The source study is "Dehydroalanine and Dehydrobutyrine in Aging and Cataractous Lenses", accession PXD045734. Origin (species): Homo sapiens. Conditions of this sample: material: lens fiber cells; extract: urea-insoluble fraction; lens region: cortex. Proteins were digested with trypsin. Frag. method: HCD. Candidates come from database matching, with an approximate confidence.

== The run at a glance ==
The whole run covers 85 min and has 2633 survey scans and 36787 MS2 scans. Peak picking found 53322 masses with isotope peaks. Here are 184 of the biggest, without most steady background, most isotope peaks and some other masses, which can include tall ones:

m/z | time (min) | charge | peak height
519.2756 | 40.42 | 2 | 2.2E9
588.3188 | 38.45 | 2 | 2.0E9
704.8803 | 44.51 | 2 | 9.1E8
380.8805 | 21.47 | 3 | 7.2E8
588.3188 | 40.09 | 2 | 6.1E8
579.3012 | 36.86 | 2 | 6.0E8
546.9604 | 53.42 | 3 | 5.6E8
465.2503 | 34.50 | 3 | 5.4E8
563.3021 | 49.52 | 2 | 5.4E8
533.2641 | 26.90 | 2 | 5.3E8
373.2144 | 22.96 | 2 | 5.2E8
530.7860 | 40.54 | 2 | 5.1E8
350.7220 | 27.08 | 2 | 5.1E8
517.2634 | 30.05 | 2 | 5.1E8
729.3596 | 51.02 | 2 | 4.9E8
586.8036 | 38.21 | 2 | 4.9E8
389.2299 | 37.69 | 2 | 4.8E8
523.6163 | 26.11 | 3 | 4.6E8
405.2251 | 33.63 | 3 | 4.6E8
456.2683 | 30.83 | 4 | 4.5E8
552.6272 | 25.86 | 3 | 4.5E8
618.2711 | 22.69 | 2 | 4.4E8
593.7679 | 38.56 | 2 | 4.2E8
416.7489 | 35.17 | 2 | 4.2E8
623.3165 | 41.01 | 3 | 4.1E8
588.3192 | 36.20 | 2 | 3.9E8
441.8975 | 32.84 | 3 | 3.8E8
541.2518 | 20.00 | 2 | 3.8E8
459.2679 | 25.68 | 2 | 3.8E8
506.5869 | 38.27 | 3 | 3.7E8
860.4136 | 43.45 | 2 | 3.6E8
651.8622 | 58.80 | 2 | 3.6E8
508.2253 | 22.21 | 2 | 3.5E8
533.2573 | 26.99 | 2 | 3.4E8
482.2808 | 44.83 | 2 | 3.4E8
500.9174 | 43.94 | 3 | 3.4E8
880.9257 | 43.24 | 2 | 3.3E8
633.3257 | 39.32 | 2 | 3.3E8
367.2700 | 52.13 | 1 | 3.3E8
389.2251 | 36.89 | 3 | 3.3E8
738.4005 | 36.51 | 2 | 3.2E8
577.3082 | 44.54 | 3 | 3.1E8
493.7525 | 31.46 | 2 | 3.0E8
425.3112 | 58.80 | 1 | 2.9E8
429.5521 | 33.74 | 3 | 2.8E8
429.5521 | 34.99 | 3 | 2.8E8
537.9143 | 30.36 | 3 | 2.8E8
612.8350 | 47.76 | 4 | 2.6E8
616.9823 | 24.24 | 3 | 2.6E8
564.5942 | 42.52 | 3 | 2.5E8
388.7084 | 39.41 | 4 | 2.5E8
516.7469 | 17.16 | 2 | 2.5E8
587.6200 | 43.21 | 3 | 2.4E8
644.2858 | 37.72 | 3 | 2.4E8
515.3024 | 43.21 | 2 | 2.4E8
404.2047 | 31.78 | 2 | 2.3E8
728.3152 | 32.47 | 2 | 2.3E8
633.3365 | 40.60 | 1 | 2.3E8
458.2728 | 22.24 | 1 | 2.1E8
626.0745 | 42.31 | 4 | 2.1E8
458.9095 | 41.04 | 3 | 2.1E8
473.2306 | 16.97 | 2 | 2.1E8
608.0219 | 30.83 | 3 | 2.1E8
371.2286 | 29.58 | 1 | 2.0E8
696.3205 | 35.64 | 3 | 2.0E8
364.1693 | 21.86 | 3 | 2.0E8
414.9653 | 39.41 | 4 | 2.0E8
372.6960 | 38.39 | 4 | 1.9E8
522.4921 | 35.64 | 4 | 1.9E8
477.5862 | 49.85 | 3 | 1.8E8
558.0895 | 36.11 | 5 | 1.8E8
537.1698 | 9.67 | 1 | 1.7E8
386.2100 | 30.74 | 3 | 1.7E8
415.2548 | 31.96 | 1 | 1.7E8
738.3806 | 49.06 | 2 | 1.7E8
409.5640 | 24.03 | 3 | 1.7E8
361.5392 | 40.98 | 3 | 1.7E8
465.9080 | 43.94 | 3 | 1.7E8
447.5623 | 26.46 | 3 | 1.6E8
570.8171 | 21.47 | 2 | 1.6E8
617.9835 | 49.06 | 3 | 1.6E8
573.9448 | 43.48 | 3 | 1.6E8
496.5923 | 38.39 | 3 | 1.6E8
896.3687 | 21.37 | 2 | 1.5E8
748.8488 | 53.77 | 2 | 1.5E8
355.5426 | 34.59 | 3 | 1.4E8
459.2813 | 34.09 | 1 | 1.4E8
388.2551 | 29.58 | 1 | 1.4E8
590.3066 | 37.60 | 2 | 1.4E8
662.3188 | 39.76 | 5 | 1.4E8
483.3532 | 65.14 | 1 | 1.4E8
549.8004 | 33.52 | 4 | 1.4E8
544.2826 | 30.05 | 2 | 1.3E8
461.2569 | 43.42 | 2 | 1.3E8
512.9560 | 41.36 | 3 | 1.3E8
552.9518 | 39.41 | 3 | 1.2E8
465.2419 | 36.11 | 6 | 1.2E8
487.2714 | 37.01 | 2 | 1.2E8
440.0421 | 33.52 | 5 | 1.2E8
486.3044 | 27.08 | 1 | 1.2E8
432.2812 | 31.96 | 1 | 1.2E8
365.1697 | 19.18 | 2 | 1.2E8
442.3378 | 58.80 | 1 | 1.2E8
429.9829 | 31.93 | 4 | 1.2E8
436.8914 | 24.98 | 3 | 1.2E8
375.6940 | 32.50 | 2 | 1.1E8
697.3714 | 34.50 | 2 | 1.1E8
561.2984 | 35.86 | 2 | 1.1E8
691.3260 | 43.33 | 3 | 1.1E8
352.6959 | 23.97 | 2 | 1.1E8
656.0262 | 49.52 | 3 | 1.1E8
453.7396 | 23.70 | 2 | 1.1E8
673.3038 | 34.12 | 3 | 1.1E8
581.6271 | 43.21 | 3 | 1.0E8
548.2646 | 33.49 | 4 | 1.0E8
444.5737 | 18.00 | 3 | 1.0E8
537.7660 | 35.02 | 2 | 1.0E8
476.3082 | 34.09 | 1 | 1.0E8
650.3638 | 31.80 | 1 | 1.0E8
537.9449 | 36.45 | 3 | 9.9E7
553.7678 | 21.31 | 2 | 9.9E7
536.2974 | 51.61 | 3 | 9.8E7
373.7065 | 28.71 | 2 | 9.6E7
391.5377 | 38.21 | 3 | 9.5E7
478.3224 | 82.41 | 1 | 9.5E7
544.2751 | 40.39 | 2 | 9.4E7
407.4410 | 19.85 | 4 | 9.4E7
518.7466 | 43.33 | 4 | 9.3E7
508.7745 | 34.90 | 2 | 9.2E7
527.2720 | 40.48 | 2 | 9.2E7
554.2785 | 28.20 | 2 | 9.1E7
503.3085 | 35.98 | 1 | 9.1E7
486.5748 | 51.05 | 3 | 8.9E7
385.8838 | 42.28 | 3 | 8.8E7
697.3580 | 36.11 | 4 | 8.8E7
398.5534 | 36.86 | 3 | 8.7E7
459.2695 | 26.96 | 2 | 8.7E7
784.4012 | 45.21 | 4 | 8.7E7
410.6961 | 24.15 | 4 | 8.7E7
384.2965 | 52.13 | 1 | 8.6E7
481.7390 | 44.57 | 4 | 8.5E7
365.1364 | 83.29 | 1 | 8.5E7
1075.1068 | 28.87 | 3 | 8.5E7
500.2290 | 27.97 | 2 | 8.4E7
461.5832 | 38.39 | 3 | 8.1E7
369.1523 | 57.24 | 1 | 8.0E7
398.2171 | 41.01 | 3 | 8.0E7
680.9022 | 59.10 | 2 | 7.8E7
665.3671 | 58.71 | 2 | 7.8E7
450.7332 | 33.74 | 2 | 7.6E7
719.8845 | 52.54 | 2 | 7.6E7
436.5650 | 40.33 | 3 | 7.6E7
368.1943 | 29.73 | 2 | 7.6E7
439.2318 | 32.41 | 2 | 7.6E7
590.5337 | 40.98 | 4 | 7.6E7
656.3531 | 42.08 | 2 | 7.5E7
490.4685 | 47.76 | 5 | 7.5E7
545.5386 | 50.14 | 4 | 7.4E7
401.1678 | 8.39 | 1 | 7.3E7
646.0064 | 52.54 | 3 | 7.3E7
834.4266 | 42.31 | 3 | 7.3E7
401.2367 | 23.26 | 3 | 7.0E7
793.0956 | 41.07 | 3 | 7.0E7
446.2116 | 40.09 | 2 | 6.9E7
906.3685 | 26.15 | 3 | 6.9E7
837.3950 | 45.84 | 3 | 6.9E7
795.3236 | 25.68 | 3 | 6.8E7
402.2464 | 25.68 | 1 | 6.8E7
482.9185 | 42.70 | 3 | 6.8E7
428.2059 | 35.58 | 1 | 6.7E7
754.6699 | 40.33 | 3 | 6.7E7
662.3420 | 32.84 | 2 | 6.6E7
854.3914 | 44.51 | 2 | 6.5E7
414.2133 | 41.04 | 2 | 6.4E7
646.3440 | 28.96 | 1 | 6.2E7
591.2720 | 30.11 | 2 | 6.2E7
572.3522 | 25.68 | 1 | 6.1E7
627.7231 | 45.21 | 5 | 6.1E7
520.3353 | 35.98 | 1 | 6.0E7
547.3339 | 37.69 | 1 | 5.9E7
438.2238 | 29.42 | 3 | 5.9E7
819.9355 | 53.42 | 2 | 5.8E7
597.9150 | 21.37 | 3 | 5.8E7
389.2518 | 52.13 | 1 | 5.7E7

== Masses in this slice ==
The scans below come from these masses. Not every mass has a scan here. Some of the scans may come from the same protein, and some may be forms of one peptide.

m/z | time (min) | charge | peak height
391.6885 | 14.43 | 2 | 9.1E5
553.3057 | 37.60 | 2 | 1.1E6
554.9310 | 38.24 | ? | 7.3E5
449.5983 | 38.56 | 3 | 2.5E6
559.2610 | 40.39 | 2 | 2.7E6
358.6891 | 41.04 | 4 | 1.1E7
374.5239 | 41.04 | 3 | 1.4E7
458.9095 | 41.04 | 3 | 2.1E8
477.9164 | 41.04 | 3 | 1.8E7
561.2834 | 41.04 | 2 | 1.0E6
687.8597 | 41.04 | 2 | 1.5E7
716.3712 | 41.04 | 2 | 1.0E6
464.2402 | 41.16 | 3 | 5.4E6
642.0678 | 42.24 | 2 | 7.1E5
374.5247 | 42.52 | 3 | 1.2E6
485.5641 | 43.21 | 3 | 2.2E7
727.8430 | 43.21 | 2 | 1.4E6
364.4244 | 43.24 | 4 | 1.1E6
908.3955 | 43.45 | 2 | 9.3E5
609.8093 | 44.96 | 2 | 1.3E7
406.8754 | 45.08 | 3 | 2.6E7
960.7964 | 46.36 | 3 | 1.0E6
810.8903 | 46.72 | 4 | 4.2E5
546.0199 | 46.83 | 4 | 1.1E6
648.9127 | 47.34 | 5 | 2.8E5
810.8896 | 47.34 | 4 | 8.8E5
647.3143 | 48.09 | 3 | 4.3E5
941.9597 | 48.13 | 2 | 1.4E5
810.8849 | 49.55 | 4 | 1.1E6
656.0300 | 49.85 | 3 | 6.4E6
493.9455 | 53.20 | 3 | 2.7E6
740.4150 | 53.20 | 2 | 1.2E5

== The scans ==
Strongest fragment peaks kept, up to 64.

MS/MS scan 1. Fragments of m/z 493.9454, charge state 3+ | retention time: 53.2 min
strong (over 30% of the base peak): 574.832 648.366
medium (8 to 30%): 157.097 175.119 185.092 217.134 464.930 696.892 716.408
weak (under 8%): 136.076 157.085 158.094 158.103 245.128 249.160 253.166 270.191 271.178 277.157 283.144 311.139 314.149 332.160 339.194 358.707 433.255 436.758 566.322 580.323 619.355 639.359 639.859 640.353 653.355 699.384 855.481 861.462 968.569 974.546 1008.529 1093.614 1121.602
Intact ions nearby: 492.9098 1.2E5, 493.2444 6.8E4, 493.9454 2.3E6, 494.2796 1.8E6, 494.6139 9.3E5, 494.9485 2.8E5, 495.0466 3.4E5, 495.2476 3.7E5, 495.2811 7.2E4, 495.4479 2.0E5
Best candidate: SPFYLRPPSFLR
Estimated confidence: near certain, 99%
Peaks accounted for: y10++ 648.37 | y9++ 574.83 | a2 157.10 | y6 716.41 | b2 185.09 | internal-PF-CO 217.13 | y1 175.12 | y11+++ 464.93 | y11++ 696.89 | internal-FY-CO 283.14 | imm. Y 136.08 | internal-PF 245.13 | y7++ 436.76 | y6++ 358.71 | internal-FYLR 580.32 | internal-FY 311.14 | internal-YLR 433.26 | b3 332.16 | y5 619.36 | y7-NH3 855.48 | b3-H2O 314.15 | internal-YL-CO 249.16 | y8-NH3 968.57 | y2-H2O 270.19 | y6-NH3 699.38 | b11++ 653.36 | b7 861.46 | y9-NH3++ 566.32 | y10-NH3++ 639.86 | y2-NH3 271.18 | y1-NH3 158.09 | internal-YL 277.16 | y10-H2O++ 639.36

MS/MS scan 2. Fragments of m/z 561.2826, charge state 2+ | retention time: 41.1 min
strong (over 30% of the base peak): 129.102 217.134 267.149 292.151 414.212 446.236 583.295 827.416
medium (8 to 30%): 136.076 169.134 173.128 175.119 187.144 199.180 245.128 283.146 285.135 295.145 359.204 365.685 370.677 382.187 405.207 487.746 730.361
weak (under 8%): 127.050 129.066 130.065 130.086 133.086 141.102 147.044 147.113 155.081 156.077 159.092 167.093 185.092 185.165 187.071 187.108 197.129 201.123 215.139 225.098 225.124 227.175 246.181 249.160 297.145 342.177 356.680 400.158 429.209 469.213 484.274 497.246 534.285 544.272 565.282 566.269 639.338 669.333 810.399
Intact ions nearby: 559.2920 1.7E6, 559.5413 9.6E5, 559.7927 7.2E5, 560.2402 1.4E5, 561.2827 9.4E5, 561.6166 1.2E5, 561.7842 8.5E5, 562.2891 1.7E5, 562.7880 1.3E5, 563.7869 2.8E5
Best candidate: FFPFHSPSR
Estimated confidence: near certain, 99%
Peaks accounted for: y7 827.42 | y7++ 414.21 | a2 267.15 | y4 446.24 | y5 583.30 | y5++ 292.15 | internal-FP-CO 217.13 | y1 175.12 | y6 730.36 | y3 359.20 | y6++ 365.69 | y5-H2O++ 283.15 | internal-FP 245.13 | y8++ 487.75 | y7-H2O++ 405.21 | internal-PFH 382.19 | b2 295.15 | internal-FH 285.14 | y5-H2O 565.28 | internal-HS 225.10 | y6-H2O++ 356.68 | internal-SP 185.09 | y3-NH3 342.18 | y5-NH3 566.27 | y4-NH3 429.21

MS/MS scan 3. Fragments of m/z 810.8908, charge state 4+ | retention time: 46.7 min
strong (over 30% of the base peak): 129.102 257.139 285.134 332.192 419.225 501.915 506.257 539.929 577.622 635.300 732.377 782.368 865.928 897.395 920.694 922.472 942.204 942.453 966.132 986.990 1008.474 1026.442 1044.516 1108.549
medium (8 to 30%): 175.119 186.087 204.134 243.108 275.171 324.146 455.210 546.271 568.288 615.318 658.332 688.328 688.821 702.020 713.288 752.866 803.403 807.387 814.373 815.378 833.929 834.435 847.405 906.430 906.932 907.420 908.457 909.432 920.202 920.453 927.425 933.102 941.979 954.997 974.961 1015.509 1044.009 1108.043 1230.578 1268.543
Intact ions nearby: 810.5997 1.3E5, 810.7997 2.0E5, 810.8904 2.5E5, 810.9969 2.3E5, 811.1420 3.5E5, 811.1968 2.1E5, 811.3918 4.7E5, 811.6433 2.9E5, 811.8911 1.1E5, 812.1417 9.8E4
Best candidate: M(+15.99)RLEKEIETYH(+57.02)NLLEGGQEDFESSGAGK
Estimated confidence: toss-up, 50%
Alternatives: M(+15.99)RLEKEIE(+57.02)TYHNLLEGGQEDFESSGAGK (long shot, 15%); M(+15.99)RLEK(+57.02)EIETYHNLLEGGQEDFESSGAGK (long shot, 5%)
These differ only in where the modification sits.
Peaks accounted for, assuming the first: y6 506.26 | y9 897.40 | y8 782.37 | y7 635.30 | y10 1026.44 | y1-H2O 129.10 | b12+++ 539.93 | b13+++ 577.62 | b14++ 922.47 | b15++ 986.99 | b13++ 865.93 | y4 332.19 | b17++ 13C 1044.52 | y5 419.23 | b11+++ 501.92 | b18++ 13C 1108.55 | b15+++ 658.33 | y2 204.13 | b17++ 1044.01 | b16++ 1015.51 | y13 1268.54 | b14+++ 615.32 | b18++ 1108.04 | internal-GQ 186.09 | internal-GGQ 243.11 | b6 803.40 | y3 275.17 | b4 546.27

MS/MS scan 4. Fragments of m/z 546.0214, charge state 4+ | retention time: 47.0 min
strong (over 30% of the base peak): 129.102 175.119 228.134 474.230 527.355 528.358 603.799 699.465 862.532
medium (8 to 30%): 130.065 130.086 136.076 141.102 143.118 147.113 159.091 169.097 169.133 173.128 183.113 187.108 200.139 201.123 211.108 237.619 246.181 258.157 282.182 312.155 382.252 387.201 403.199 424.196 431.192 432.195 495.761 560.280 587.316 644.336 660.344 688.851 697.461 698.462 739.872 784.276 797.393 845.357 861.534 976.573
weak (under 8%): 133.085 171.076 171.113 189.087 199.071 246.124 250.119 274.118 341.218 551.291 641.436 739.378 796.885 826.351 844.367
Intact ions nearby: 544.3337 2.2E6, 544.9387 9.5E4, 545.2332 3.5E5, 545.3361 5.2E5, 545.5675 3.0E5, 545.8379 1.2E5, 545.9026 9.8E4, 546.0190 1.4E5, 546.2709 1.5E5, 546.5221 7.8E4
Best candidate: APSWFDTGLSEMRLEK(+43.01)DR
Estimated confidence: likely, 80%
Peaks accounted for: y9++ 603.80 | a3 228.13 | y1 175.12 | y11++ 688.85 | b2 169.10 | a2 141.10 | imm. W 159.09 | y7++ 495.76 | y10++ 660.34 | y8++ 560.28 | b4-H2O 424.20 | y13++ 13C 797.39 | y12++ 739.38 | b8-H2O 844.37 | y13++ 796.89

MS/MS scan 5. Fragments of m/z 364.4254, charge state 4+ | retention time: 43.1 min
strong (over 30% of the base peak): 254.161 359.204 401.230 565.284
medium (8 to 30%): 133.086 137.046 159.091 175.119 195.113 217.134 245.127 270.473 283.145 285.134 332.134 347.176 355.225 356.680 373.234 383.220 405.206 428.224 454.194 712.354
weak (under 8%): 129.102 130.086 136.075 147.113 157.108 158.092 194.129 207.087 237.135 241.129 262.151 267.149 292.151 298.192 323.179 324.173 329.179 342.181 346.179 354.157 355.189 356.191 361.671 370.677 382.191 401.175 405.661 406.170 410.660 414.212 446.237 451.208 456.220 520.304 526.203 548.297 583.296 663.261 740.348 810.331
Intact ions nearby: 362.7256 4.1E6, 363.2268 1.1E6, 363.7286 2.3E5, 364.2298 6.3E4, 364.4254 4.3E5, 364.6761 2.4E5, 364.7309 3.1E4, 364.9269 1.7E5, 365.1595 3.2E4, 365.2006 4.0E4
Best candidate: RPFFPFHS(+79.97)PSR
Estimated confidence: near certain, 99%
Peaks accounted for: b3 401.23 | b2 254.16 | y3 359.20 | y5-H3PO4 565.28 | y5-H3PO4++ 283.15 | y5++ 332.13 | a3 373.23 | y4-H3PO4 428.22 | y7-H3PO4++ 405.21 | y7++ 454.19 | b3-H2O 383.22 | y1 175.12 | y6-H3PO4 712.35 | internal-FH 285.13 | y6-H3PO4++ 356.68 | y2-NH3 245.13 | y2 262.15 | b5++ 323.18 | a4 520.30 | b2-NH3 237.14 | y5 663.26 | y1-H2O 157.11 | b4 548.30 | y4 526.20 | y6 810.33 | y9+++ 401.18 | y1-NH3 158.09

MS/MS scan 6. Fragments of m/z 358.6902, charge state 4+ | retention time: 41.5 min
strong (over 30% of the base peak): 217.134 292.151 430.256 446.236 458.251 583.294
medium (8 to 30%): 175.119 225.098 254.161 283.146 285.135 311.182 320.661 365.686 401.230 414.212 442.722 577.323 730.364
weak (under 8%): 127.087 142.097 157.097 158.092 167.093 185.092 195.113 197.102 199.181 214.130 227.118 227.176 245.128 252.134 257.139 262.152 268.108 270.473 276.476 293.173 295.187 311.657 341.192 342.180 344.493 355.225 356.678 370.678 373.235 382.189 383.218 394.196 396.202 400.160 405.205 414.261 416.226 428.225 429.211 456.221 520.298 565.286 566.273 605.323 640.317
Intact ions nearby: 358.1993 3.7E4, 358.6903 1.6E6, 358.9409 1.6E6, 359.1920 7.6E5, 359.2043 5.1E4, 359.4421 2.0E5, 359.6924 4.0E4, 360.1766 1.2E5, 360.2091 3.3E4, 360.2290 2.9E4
Relative to scan 2, the neutral mass is about 310.18 Da heavier. The two peak together, so the shorter may have broken off the longer in the ion source. Recurring here: scan 2's y1, y4, y5, y5++, y6, y6++ and y7++. Shifted by that mass: that scan's b2 to 605.32 (b4 here).
Best candidate: (+57.02)-RPFFPFHSPSR
Estimated confidence: likely, 80%
Peaks accounted for: b3 458.25 | y4 446.24 | a3 430.26 | y5 583.29 | y5++ 292.15 | b2 311.18 | y7++ 414.21 | y5-H2O++ 283.15 | y1 175.12 | internal-FH 285.14 | y6 730.36 | y6++ 365.69 | internal-HS 225.10 | a4 577.32 | y7-H2O++ 405.21 | y2-NH3 245.13 | y3-H2O 341.19 | y6-H2O++ 356.68 | internal-PFH 382.19 | y5-H2O 565.29 | y3-NH3 342.18 | b2-H2O 293.17 | b4 605.32 | b1 214.13 | y4-H2O 428.23 | y7+++ 276.48 | y2 262.15 | y4-NH3 429.21 | internal-SP 185.09 | internal-FH-CO 257.14 | internal-SP-CO 157.10 | internal-HS-CO 197.10 | y1-NH3 158.09 | y5-NH3 566.27

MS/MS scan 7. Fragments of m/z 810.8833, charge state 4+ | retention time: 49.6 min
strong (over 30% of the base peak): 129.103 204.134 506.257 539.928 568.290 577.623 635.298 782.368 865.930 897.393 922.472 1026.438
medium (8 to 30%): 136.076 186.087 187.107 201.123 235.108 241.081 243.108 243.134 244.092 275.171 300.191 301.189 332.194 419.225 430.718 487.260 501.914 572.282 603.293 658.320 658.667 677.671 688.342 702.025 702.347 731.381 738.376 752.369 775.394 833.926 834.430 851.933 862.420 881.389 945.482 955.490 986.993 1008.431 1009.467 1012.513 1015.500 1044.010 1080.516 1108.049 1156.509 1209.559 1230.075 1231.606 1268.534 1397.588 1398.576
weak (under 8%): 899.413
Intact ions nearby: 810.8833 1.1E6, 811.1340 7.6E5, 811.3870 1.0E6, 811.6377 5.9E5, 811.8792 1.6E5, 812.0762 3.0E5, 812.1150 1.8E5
Best candidate: M(+15.99)RLE(+57.02)KEIETYHNLLEGGQEDFESSGAGK
Estimated confidence: toss-up, 40%
Alternatives: (+57.02)-M(+15.99)RLEKEIETYHNLLEGGQEDFESSGAGK (long shot, 15%); M(+15.99)RLEK(+57.02)EIETYHNLLEGGQEDFESSGAGK (long shot, 5%)
These differ only in where the modification sits.
Peaks accounted for, assuming the first: b12+++ 539.93 | y9 897.39 | y6 506.26 | y8 782.37 | y10 1026.44 | b13++ 865.93 | b13+++ 577.62 | y7 635.30 | b14++ 922.47 | y2 204.13 | y1-H2O 129.10 | b5 731.38 | b11++ 752.37 | y4 332.19 | b15++ 986.99 | b17++ 1044.01 | y5 419.23 | y13 1268.53 | imm. Y 136.08 | y10-H2O 1008.43 | internal-GQ 186.09 | internal-EGG 244.09 | internal-GGQ 243.11 | y2-NH3 187.11 | b16++ 1015.50 | internal-EI 243.13 | b18++ 1108.05 | b11+++ 501.91 | y14 1397.59 | y3 275.17 | b4 603.29 | b7++ 487.26 | b6++ 430.72 | b20++ 1230.08

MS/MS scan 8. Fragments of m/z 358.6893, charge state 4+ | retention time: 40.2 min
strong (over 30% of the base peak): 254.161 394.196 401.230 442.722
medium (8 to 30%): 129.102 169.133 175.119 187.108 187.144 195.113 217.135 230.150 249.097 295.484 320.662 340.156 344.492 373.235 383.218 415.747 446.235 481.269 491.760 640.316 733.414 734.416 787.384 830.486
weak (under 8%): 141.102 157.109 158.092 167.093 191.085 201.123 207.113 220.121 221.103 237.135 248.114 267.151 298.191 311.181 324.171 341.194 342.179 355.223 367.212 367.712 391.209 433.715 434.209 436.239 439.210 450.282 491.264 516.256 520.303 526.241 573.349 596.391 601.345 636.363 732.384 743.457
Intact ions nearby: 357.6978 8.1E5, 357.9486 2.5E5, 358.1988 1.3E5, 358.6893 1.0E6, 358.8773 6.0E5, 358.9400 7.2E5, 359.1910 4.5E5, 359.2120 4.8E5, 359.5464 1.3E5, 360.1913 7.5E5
Compared with scan 5, the neutral mass is about 22.94 Da lighter. Recurring here: scan 5's b2, b3 and y1. Moved by the same mass, divided by the ion's charge: scan 5's y5 to 640.32, y5++ to 320.66, y6 to 787.38, y7++ to 442.72.
Best candidate: RPFFPFH(+57.02)SPSR
Estimated confidence: very likely, 90%
Peaks accounted for: y7++ 442.72 | b3 401.23 | y6++ 394.20 | b2 254.16 | y5++ 320.66 | y1 175.12 | a3 373.24 | y6 787.38 | y5 640.32 | b3-H2O 383.22 | y4 446.24 | y7+++ 295.48 | y7-NH3++ 434.21 | internal-PFH(+57.02) 439.21 | y3-H2O 341.19 | y3-NH3 342.18 | y1-NH3 158.09 | y1-H2O 157.11 | internal-PFH(+57.02)S 526.24 | y8++ 516.26 | y7-H2O++ 433.72 | b2-NH3 237.14

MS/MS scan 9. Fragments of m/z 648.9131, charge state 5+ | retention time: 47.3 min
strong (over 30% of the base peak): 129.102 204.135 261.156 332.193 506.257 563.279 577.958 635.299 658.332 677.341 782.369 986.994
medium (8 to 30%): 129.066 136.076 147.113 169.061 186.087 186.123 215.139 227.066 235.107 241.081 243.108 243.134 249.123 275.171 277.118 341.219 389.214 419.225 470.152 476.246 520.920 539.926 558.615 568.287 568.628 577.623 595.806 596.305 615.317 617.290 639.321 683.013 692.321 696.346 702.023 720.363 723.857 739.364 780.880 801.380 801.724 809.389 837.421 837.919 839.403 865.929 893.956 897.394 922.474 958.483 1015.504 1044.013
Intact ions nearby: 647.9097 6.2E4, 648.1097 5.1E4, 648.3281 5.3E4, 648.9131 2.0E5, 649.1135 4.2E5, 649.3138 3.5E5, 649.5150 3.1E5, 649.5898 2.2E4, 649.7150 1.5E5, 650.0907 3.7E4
Best candidate: M(+15.99)RLEKEIETYHNLLEGGQE(+57.02)DFESSGAGK
Estimated confidence: long shot, 20%
Alternatives: M(+15.99)RLEKEIETYHNLLE(+57.02)GGQEDFESSGAGK (long shot, 15%); M(+15.99)RLEKEIETYH(+57.02)NLLEGGQEDFESSGAGK (long shot, 10%); M(+15.99)RLEK(+57.02)EIETYHNLLEGGQEDFESSGAGK (long shot, 5%)
These differ only in where the modification sits.
Peaks accounted for, assuming the first: y6 506.26 | y7 635.30 | y2 204.14 | y8 782.37 | b16+++ 658.33 | y4 332.19 | y1-H2O 129.10 | b16++ 986.99 | b17+++ 677.34 | y5 419.23 | b12+++ 520.92 | y9 897.39 | b13+++ 558.62 | internal-FE 277.12 | b17++ 1015.50 | internal-GQ 186.09 | b15++ 958.48 | internal-GGQ 243.11 | y7-H2O 617.29 | b14++ 893.96 | b13++ 13C 837.92 | b14+++ 596.31 | imm. Y 136.08 | b15+++ 639.32 | internal-FE-CO 249.12 | internal-LE-CO 215.14 | y1 147.11 | internal-LE 243.13 | y3 275.17 | y2-H2O 186.12 | b12++ 780.88 | b11++ 723.86 | internal-NLL 341.22 | b13++ 837.42 | internal-GA 129.07

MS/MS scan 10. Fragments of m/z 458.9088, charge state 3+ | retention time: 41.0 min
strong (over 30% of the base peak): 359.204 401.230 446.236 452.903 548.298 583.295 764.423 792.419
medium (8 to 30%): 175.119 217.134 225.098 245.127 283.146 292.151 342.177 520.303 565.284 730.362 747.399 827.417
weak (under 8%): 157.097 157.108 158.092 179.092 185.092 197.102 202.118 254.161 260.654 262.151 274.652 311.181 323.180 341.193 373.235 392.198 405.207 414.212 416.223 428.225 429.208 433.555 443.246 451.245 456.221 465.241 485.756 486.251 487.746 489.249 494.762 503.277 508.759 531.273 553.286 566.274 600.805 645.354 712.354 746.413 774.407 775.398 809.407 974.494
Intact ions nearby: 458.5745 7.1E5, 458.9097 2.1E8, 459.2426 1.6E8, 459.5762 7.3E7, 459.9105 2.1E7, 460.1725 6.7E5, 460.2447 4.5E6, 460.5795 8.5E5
Against scan 8, the neutral mass is about 57.02 Da lighter. The peaks in common include scan 8's b2, b3, y1 and y4. Moved by the same mass, divided by the ion's charge: scan 8's y5 to 583.30, y5++ to 292.15, y6 to 730.36, y7++ to 414.21, y8++ to 487.75.
Best candidate: RPFFPFHSPSR
Estimated confidence: near certain, 99%
Peaks accounted for: y4 446.24 | b4 548.30 | b6 792.42 | y5 583.30 | y3 359.20 | a6 764.42 | b3 401.23 | prec-H2O+++ 452.90 | y5++ 292.15 | y1 175.12 | y5-H2O++ 283.15 | a4 520.30 | y6 730.36 | y5-H2O 565.28 | y7 827.42 | internal-HS 225.10 | y2-NH3 245.13 | y3-NH3 342.18 | b7++ 465.24 | y4-NH3 429.21 | y1-H2O 157.11 | y7++ 414.21 | b5++ 323.18 | y4-H2O 428.23 | internal-PFHSP 566.27 | b8++ 508.76 | internal-SP 185.09 | b4-NH3 531.27 | y3-H2O 341.19 | y2 262.15 | y1-NH3 158.09 | b6-NH3 775.40 | y6-H2O 712.35 | y7-H2O 809.41 | b2 254.16 | y7-H2O++ 405.21 | internal-SP-CO 157.10 | b5 645.35 | y8++ 487.75 | internal-HS-CO 197.10 | b4++ 274.65 | b6-H2O 774.41 | internal-PFF 392.20 | a3 373.24 | y8 974.49 | internal-PFFP 489.25 | b10++ 600.81

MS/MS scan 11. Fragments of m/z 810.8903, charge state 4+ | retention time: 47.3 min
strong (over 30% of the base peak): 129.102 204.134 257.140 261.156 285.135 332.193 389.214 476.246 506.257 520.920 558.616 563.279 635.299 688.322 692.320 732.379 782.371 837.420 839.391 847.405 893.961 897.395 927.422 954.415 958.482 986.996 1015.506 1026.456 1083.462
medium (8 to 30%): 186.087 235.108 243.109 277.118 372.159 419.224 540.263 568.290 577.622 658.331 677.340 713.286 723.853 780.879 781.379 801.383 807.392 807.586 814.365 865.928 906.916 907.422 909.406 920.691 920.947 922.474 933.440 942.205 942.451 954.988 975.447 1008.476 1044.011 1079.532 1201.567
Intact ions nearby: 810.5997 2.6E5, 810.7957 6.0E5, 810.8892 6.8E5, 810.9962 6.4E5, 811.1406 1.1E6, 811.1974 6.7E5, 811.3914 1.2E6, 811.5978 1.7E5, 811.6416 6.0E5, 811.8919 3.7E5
Best candidate: none found

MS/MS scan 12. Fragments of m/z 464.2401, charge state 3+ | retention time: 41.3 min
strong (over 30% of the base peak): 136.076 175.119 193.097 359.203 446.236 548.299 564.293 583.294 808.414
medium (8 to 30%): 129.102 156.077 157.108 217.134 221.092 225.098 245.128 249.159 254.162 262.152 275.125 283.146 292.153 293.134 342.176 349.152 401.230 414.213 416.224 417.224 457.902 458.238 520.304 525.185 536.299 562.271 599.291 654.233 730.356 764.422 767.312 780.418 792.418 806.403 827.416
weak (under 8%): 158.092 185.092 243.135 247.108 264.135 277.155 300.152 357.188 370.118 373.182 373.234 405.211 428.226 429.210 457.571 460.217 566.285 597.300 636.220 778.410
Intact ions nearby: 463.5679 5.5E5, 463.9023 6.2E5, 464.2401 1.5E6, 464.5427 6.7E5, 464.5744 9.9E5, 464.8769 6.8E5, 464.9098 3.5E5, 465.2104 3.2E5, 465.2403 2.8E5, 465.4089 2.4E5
Relative to scan 10, this peptide measures about 15.99 Da heavier. Shared peaks include that scan's y2, y3, y4, y5, y5++, y6, y7 and y7++. Shifted by that mass: scan 10's b3 to 417.22, b4 to 564.29, b6 to 808.41.
Best candidate: RP(+15.99)FFPFHSPSR
Estimated confidence: likely, 65%
Peaks accounted for: y4 446.24 | y3 359.20 | y5 583.29 | b4 564.29 | b6 808.41 | y1 175.12 | a6 780.42 | y5++ 292.15 | prec-H2O+++ 458.24 | y5-H2O++ 283.15 | y2-NH3 245.13 | internal-HS 225.10 | y1-H2O 157.11 | b3 417.22 | y7 827.42 | y3-NH3 342.18 | a4 536.30 | y7++ 414.21 | y2 262.15 | y6 730.36 | y4-H2O 428.23 | internal-SP 185.09 | y4-NH3 429.21 | y7-H2O++ 405.21 | y1-NH3 158.09

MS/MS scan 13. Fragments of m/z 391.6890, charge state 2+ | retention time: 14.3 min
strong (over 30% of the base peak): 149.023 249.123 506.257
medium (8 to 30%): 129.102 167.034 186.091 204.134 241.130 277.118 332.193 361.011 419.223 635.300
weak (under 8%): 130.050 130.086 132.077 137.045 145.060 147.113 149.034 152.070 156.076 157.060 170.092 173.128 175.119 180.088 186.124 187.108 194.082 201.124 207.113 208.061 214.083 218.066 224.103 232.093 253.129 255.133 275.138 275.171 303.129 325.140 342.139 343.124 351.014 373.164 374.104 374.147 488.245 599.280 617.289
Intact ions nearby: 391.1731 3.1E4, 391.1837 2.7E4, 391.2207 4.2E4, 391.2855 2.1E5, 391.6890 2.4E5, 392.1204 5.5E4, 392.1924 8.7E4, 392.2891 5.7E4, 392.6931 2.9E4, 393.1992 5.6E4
Best candidate: FESSGAGK
Estimated confidence: near certain, 99%
Peaks accounted for: y6 506.26 | a2 249.12 | y7 635.30 | y2 204.13 | y4 332.19 | b2 277.12 | y1-H2O 129.10 | y5 419.22 | y7-H2O 617.29 | y3 275.17 | y2-H2O 186.12 | y1 147.11 | internal-SSG 232.09 | y6-H2O 488.25 | y1-NH3 130.09 | internal-SSG-H2O 214.08 | y2-NH3 187.11 | internal-SG 145.06 | internal-SSGA 303.13

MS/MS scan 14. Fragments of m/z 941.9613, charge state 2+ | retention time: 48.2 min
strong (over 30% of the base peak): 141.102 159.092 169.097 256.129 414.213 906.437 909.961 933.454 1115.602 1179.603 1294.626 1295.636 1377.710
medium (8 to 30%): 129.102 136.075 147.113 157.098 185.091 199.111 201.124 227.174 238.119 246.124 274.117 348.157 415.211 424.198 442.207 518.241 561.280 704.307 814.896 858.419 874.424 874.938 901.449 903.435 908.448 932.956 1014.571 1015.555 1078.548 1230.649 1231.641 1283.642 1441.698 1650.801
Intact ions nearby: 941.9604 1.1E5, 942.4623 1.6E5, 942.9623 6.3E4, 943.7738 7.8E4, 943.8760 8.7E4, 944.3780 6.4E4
Best candidate: APSWFDTGLSEM(+15.99)RLEK
Estimated confidence: near certain, 99%
Peaks accounted for: b2 169.10 | a4 414.21 | a2 141.10 | b3 256.13 | y10 1179.60 | y11 13C 1295.64 | y15++ 906.44 | y11 1294.63 | imm. W 159.09 | y10-CH4SO 1115.60 | b6 704.31 | y1 147.11 | y12 1441.70 | b3-H2O 238.12 | b4-H2O 424.20 | b4 442.21 | y7 908.45 | y9 1078.55 | prec-H2O++ 932.96 | y1-H2O 129.10 | internal-LS 201.12 | y14-CH4SO 1650.80 | internal-PS 185.09 | internal-SW-CO 246.12 | internal-SW 274.12 | internal-PS-CO 157.10 | internal-PSWF 518.24

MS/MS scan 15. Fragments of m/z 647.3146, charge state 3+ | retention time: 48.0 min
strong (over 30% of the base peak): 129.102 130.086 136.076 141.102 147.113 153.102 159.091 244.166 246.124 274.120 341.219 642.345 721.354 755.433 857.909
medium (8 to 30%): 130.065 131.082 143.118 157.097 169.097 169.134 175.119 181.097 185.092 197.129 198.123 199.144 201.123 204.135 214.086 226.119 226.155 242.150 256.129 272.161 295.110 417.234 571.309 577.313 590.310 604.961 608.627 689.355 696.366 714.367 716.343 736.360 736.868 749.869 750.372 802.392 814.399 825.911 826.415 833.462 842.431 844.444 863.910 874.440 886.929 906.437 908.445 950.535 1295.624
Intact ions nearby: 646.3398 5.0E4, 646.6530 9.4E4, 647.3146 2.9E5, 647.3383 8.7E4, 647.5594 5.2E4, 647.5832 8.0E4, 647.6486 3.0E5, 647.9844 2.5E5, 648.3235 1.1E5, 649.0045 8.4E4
Best candidate: unidentified

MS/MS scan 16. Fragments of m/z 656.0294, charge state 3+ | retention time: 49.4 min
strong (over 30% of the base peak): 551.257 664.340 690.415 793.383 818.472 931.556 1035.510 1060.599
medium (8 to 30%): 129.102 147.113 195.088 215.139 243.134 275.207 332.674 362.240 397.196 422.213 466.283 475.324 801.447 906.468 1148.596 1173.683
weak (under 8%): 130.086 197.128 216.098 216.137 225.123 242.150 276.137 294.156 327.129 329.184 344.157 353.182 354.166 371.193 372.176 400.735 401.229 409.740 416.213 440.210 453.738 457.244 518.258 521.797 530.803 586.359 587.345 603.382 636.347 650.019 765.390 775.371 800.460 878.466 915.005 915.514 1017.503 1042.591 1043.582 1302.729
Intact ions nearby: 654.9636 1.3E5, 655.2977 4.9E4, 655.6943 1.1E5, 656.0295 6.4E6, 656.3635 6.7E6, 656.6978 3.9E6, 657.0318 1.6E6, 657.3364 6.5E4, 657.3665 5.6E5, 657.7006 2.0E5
Best candidate: HGVQELEIELQSQLSKK
Estimated confidence: near certain, 99%
Peaks accounted for: b7 793.38 | b5 551.26 | y6 690.42 | b9 1035.51 | y8 931.56 | y7 818.47 | b6 664.34 | y9 1060.60 | b8 906.47 | internal-EL 243.13 | y7-NH3 801.45 | y3 362.24 | b4 422.21 | y1-H2O 129.10 | b7++ 397.20 | y10 1173.68 | b2 195.09 | y8++ 466.28 | internal-EL-CO 215.14 | y4 475.32 | y1 147.11 | b6++ 332.67 | b10 1148.60 | y2 275.21 | internal-LQ 242.15 | internal-QS 216.10 | b3 294.16 | b8++ 453.74 | y10++ 587.35 | y9-NH3 1043.58 | y11 1302.73 | y9-H2O 1042.59 | internal-EL-H2O 225.12 | a7 765.39 | y5 603.38 | internal-LQS 329.18 | y9++ 530.80 | y7-NH3++ 401.23 | y16++ 13C 915.51 | y7-H2O 800.46 | y1-NH3 130.09 | y9-H2O++ 521.80 | b7-H2O 775.37 | a6 636.35 | b9++ 518.26 | y16++ 915.01 | y7++ 409.74 | internal-QEL 371.19 | prec-H2O+++ 650.02 | internal-ELE 372.18 | internal-QEL-H2O 353.18 | internal-ELE-H2O 354.17 | b9-H2O 1017.50 | internal-QSQ 344.16 | y5-NH3 586.36 | internal-LQSQ 457.24 | y7-H2O++ 400.74 | internal-SQLS 416.21

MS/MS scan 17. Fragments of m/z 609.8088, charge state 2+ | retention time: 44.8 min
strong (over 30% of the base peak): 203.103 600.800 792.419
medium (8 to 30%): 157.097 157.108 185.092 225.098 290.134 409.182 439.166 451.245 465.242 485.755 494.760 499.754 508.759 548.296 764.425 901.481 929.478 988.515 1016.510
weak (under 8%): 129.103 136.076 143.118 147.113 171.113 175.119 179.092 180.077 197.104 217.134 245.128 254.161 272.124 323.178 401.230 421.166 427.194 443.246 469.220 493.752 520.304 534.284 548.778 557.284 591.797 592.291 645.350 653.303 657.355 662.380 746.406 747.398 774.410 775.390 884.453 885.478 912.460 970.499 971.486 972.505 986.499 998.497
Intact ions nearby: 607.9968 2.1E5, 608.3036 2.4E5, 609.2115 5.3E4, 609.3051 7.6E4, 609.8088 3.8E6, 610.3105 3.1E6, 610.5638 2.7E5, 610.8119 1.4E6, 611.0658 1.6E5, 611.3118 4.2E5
Relative to scan 10, the neutral mass is about 156.10 Da lighter. Shared peaks include that scan's b2, b3, b4, b5, b5++, b6, b7++ and b8++. Moved by the same mass: that scan's y3 to 203.10 (y2 here), y4 to 290.13 (y3 here), y5 to 427.19 (y4 here).
Best candidate: RPFFPFHSPS
Estimated confidence: near certain, 99%
Peaks accounted for: y2 203.10 | b6 792.42 | prec-H2O++ 600.80 | b8++ 508.76 | a6 764.43 | b7++ 465.24 | y3 290.13 | b4 548.30 | b8 1016.51 | b7 929.48 | a8 988.52 | y2-H2O 185.09 | a7 901.48 | internal-HS 225.10 | b8-H2O++ 499.75 | y4-H2O 409.18 | b9++ 557.28 | a4 520.30 | y3-H2O 272.12 | b8-H2O 998.50 | b5++ 323.18 | internal-PF 245.13 | b3 401.23 | internal-PF-CO 217.13 | b6-NH3 775.39 | b6-H2O 774.41 | y6-H2O 653.30 | y4 427.19 | internal-PFHS 469.22 | b2 254.16 | b7-NH3 912.46 | b5 645.35 | internal-HS-CO 197.10

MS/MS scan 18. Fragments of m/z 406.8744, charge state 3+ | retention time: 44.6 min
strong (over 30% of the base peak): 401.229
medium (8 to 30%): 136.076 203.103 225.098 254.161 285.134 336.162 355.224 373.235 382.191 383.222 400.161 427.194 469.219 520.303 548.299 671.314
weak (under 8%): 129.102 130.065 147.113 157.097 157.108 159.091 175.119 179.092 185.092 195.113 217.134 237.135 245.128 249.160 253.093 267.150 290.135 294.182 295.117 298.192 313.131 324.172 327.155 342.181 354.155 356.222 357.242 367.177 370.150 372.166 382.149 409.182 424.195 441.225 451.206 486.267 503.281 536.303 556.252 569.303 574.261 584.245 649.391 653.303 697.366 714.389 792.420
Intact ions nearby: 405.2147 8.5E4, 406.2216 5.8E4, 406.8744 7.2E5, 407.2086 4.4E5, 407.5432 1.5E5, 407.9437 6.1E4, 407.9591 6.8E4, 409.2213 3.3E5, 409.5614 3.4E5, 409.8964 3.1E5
Same neutral mass as scan 17, in a different charge state and at about the same time. Recurring here: that scan's b2, b3, b4, b6, y2, y3 and y4.
Best candidate: RPFFPFHSPS
Estimated confidence: near certain, 99%
Peaks accounted for: b3 401.23 | b2 254.16 | a3 373.24 | a4 520.30 | internal-PFHS 469.22 | internal-HS 225.10 | internal-PFH 382.19 | b3-H2O 383.22 | b4 548.30 | internal-FH 285.13 | y2 203.10 | y6 671.31 | y6++ 336.16 | y4 427.19 | y4-H2O 409.18 | y6-H2O 653.30 | internal-FHS 372.17 | y6-H2O++ 327.16 | internal-PF-CO 217.13 | y3 290.14 | internal-FHS-H2O 354.16 | b2-NH3 237.14 | y5 574.26 | b6 792.42 | y2-H2O 185.09 | internal-PF 245.13 | y5-H2O 556.25

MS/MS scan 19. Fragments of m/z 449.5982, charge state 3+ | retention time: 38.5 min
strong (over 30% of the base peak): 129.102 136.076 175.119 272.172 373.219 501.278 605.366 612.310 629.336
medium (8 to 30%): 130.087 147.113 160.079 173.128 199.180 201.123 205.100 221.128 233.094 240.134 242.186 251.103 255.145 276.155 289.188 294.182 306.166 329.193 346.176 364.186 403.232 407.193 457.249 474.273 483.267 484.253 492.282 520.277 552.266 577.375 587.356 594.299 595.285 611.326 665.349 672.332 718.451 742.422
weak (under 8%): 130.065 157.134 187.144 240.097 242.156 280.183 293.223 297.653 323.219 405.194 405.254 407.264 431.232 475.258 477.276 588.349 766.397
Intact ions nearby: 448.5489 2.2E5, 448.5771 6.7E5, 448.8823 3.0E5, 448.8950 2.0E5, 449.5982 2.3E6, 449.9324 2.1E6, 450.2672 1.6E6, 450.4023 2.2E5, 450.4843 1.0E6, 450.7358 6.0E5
Best candidate: LKYSILQQTPR
Estimated confidence: near certain, 98%
Peaks accounted for: y4 501.28 | y5 629.34 | y5-NH3 612.31 | y2 272.17 | y1 175.12 | y3 373.22 | imm. Y 136.08 | b5 605.37 | y2-NH3 255.15 | b4 492.28 | y4-H2O 483.27 | internal-YSI-H2O 346.18 | y4-NH3 484.25 | b2 242.19 | y5-H2O++ 306.17 | y6 742.42 | internal-SI 201.12 | a5 577.38 | b5-H2O 587.36 | internal-YS-H2O 233.09 | y5-H2O 611.33 | internal-YS 251.10 | internal-SI-CO 173.13 | b6 718.45 | b5-H2O++ 294.18 | internal-YSI 364.19 | b4-H2O 474.27 | b3 405.25 | b4-NH3 475.26

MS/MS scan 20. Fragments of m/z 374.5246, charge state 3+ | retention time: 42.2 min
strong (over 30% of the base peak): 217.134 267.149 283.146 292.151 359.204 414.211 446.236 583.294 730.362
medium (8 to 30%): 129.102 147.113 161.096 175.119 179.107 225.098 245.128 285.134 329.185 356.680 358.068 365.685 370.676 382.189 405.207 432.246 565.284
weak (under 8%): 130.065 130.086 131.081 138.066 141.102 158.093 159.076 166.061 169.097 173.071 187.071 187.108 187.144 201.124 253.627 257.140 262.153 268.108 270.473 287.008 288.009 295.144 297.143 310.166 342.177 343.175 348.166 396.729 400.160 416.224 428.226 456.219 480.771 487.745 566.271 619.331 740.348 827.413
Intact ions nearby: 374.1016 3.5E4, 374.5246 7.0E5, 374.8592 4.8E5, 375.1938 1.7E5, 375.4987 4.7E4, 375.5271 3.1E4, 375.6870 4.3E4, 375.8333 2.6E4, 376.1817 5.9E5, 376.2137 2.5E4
Same neutral mass as scan 2, at another charge. Recurring here: that scan's y4, y5, y5++, y6, y6++, y7, y7++ and y8++.
Best candidate: FFPFHSPSR
Estimated confidence: near certain, 99%
Peaks accounted for: y4 446.24 | a2 267.15 | y5 583.29 | y5++ 292.15 | internal-FP-CO 217.13 | y3 359.20 | y5-H2O++ 283.15 | y6 730.36 | y7++ 414.21 | y1 175.12 | y6++ 365.69 | internal-FH 285.13 | internal-FP 245.13 | internal-HS 225.10 | internal-PFH 382.19 | y6-H2O++ 356.68 | y7-H2O++ 405.21 | y5-H2O 565.28 | y3-NH3 342.18 | y5-NH3 566.27 | y4-H2O 428.23 | b2 295.14 | internal-FH-CO 257.14 | y8++ 487.75 | y7 827.41 | y2 262.15 | y1-NH3 158.09

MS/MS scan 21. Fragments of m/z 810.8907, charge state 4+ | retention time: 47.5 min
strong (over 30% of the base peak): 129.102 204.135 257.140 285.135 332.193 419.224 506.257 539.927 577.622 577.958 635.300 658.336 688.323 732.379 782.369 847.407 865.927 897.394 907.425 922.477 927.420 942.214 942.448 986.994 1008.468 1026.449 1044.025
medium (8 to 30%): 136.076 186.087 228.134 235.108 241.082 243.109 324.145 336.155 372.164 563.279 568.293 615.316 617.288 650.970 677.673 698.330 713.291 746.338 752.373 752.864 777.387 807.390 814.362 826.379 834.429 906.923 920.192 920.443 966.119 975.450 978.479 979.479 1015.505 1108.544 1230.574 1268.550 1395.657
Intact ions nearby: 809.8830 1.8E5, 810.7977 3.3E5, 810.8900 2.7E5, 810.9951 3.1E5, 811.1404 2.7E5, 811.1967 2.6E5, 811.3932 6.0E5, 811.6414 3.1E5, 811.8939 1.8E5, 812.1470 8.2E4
Best candidate: M(+15.99)RLEKEIETYH(+57.02)NLLEGGQEDFESSGAGK
Estimated confidence: long shot, 25%
Alternatives: M(+15.99)RLEK(+57.02)EIETYHNLLEGGQEDFESSGAGK (long shot, 20%); M(+15.99)RLEKE(+57.02)IETYHNLLEGGQEDFESSGAGK (long shot, 5%); M(+15.99)RLEKEIE(+57.02)TYHNLLEGGQEDFESSGAGK (long shot, 5%)
These differ only in where the modification sits.
Peaks accounted for, assuming the first: b12+++ 539.93 | y6 506.26 | y1-H2O 129.10 | y9 897.39 | y10 1026.45 | y8 782.37 | b13++ 865.93 | y7 635.30 | b13+++ 13C 577.96 | b13+++ 577.62 | b15++ 986.99 | b14++ 922.48 | y2 204.14 | b17++ 1044.03 | y5 419.22 | y4 332.19 | b15+++ 658.34 | b11++ 752.37 | b16++ 1015.51 | internal-GQ 186.09 | y13 1268.55 | imm. Y 136.08 | y7-H2O 617.29 | internal-GGQ 243.11 | b14+++ 615.32 | internal-NL 228.13 | b15-NH3++ 978.48

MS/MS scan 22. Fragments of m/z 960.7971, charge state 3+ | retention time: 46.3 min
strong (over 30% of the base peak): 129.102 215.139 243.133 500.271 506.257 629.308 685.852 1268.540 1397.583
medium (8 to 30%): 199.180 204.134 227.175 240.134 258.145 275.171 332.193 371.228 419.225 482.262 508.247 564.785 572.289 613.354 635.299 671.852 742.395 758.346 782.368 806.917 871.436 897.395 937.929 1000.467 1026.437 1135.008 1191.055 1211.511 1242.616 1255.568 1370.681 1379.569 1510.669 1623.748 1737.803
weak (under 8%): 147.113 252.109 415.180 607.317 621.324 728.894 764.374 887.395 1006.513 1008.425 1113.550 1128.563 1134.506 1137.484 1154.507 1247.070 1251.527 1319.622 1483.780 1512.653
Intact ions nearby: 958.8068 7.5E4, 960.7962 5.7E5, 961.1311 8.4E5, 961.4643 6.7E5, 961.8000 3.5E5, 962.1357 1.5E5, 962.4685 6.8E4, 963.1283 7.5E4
Against scan 13, this peptide measures about 2098.01 Da heavier. Shared peaks include scan 13's y1, y2, y3, y4, y5, y6 and y7.
Best candidate: LEKEIETYHNLLEGGQEDFESSGAGK
Estimated confidence: near certain, 99%
Peaks accounted for: y1-H2O 129.10 | b10++ 629.31 | y13 1268.54 | a2 215.14 | y6 506.26 | b4 500.27 | y14 1397.58 | b11++ 685.85 | b2 243.13 | y2 204.13 | y8 782.37 | y15 1510.67 | y9 897.40 | y4 332.19 | y5 419.23 | y10 1026.44 | b6 742.40 | y7 635.30 | b4-H2O 482.26 | b3 371.23 | b9++ 572.29 | y12 1211.51 | b5 613.35 | y21++ 13C 1135.01 | b13++ 806.92 | y14-H2O 1379.57 | internal-LL-CO 199.18 | y22++ 1191.06 | internal-LL 227.18 | y23++ 1255.57 | y16 1623.75 | y3 275.17 | y3-NH3 258.15 | y18++ 937.93 | y17 1737.80 | y21++ 1134.51 | b12 1483.78 | b8 1006.51 | y24++ 1319.62 | internal-HN 252.11 | y10-H2O 1008.43 | y1 147.11

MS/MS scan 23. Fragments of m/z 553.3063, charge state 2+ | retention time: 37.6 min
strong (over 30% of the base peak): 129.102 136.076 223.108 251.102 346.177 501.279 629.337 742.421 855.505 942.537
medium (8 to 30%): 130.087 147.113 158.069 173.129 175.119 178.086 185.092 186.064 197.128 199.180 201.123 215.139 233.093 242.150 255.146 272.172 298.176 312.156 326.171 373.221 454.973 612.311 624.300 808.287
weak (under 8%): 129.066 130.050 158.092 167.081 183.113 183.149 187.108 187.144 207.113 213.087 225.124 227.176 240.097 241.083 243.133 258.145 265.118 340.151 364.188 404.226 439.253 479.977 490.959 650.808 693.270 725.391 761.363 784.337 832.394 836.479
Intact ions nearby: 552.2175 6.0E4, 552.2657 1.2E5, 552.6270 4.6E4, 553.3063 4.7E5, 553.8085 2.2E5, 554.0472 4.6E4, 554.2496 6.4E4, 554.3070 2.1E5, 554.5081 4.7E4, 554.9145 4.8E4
Compared with scan 19, this peptide measures about 241.17 Da lighter. Shared peaks include scan 19's y1, y2, y3, y4, y5 and y6. Shifted by that mass: scan 19's b4 to 251.10 (b2 here), b5 to 364.19 (b3 here).
Best candidate: YSILQQTPR
Estimated confidence: near certain, 99%
Peaks accounted for: imm. Y 136.08 | y6 742.42 | y5 629.34 | y7 855.51 | a2 223.11 | y4 501.28 | y8 942.54 | b2 251.10 | b3-H2O 346.18 | y1 175.12 | internal-IL-CO 199.18 | y2 272.17 | internal-SI-CO 173.13 | internal-SI 201.12 | y3 373.22 | y5-NH3 612.31 | b2-H2O 233.09 | internal-LQ 242.15 | y2-NH3 255.15 | b3 364.19 | y6-NH3 725.39 | internal-SI-H2O 183.11 | internal-IL 227.18 | y1-NH3 158.09

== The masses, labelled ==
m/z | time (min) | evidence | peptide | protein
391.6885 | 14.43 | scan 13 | FESSGAGK | KRT9 (or a close relative), a contaminant
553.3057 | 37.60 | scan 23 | YSILQQTPR | DSC3, a contaminant
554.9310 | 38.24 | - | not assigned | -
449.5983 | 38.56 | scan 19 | LKYSILQQTPR | DSC3, a contaminant
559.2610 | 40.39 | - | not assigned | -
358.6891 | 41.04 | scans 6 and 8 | RPFFPFH(+57.02)SPSR | CRYAB
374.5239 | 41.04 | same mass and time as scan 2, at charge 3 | FFPFHSPSR | CRYAB
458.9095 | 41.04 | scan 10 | RPFFPFHSPSR | CRYAB
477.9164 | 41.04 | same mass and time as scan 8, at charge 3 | RPFFPFH(+57.02)SPSR | CRYAB
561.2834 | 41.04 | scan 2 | FFPFHSPSR | CRYAB
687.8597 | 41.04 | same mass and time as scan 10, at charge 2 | RPFFPFHSPSR | CRYAB
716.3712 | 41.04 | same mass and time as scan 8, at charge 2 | RPFFPFH(+57.02)SPSR | CRYAB
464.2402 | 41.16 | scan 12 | RP(+15.99)FFPFHSPSR (uncertain) | CRYAB, if the peptide is right
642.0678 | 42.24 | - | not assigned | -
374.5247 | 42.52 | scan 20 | FFPFHSPSR | CRYAB
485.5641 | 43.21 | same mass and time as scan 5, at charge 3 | RPFFPFHS(+79.97)PSR | CRYAB
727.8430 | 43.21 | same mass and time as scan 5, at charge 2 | RPFFPFHS(+79.97)PSR | CRYAB
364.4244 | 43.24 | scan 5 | RPFFPFHS(+79.97)PSR | CRYAB
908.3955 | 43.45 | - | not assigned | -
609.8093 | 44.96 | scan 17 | RPFFPFHSPS | CRYAB
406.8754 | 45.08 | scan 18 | RPFFPFHSPS | CRYAB
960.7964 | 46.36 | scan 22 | LEKEIETYHNLLEGGQEDFESSGAGK | KRT9 (or a close relative), a contaminant
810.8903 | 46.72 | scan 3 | M(+15.99)RLEKEIETYH(+57.02)NLLEGGQEDFESSGAGK (only a guess) | KRT9 (or a close relative), a contaminant, if the peptide is right
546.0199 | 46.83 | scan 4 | APSWFDTGLSEMRLEK(+43.01)DR (uncertain) | CRYAB, if the peptide is right
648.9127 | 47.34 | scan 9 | M(+15.99)RLEKEIETYHNLLEGGQE(+57.02)DFESSGAGK (only a guess) | KRT9 (or a close relative), a contaminant, if the peptide is right
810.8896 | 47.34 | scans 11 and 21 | M(+15.99)RLEKEIETYH(+57.02)NLLEGGQEDFESSGAGK (only a guess) | KRT9 (or a close relative), a contaminant, if the peptide is right
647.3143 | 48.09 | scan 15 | not assigned | -
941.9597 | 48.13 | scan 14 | APSWFDTGLSEM(+15.99)RLEK | CRYAB
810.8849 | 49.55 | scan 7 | M(+15.99)RLE(+57.02)KEIETYHNLLEGGQEDFESSGAGK (only a guess) | KRT9 (or a close relative), a contaminant, if the peptide is right
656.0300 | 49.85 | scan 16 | HGVQELEIELQSQLSKK | KRT9 (or a close relative), a contaminant
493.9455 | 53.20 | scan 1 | SPFYLRPPSFLR | CRYAB
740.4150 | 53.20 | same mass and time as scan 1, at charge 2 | SPFYLRPPSFLR | CRYAB

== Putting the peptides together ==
- Scans 1, 2, 5, 8, 10, 14, 17, 18 and 20: 5 peptides of Alpha-crystallin B chain (CRYAB, P02511). These scans cover residues 12-22 and 45-72 of its 175 residues. Scans 4, 6 and 12 may belong here too.
- Scans 13, 16 and 22: 3 peptides of Keratin, type I cytoskeletal 9 (KRT9, P35527), a common contaminant. These scans cover residues 375-391 and 447-472 of its 623 residues. Scans 3, 7, 9 and 21 may belong here too.
- Scans 19 and 23: 2 peptides of Desmocollin-3 (DSC3, Q14574), a common contaminant. These scans cover residues 280-290 of its 896 residues.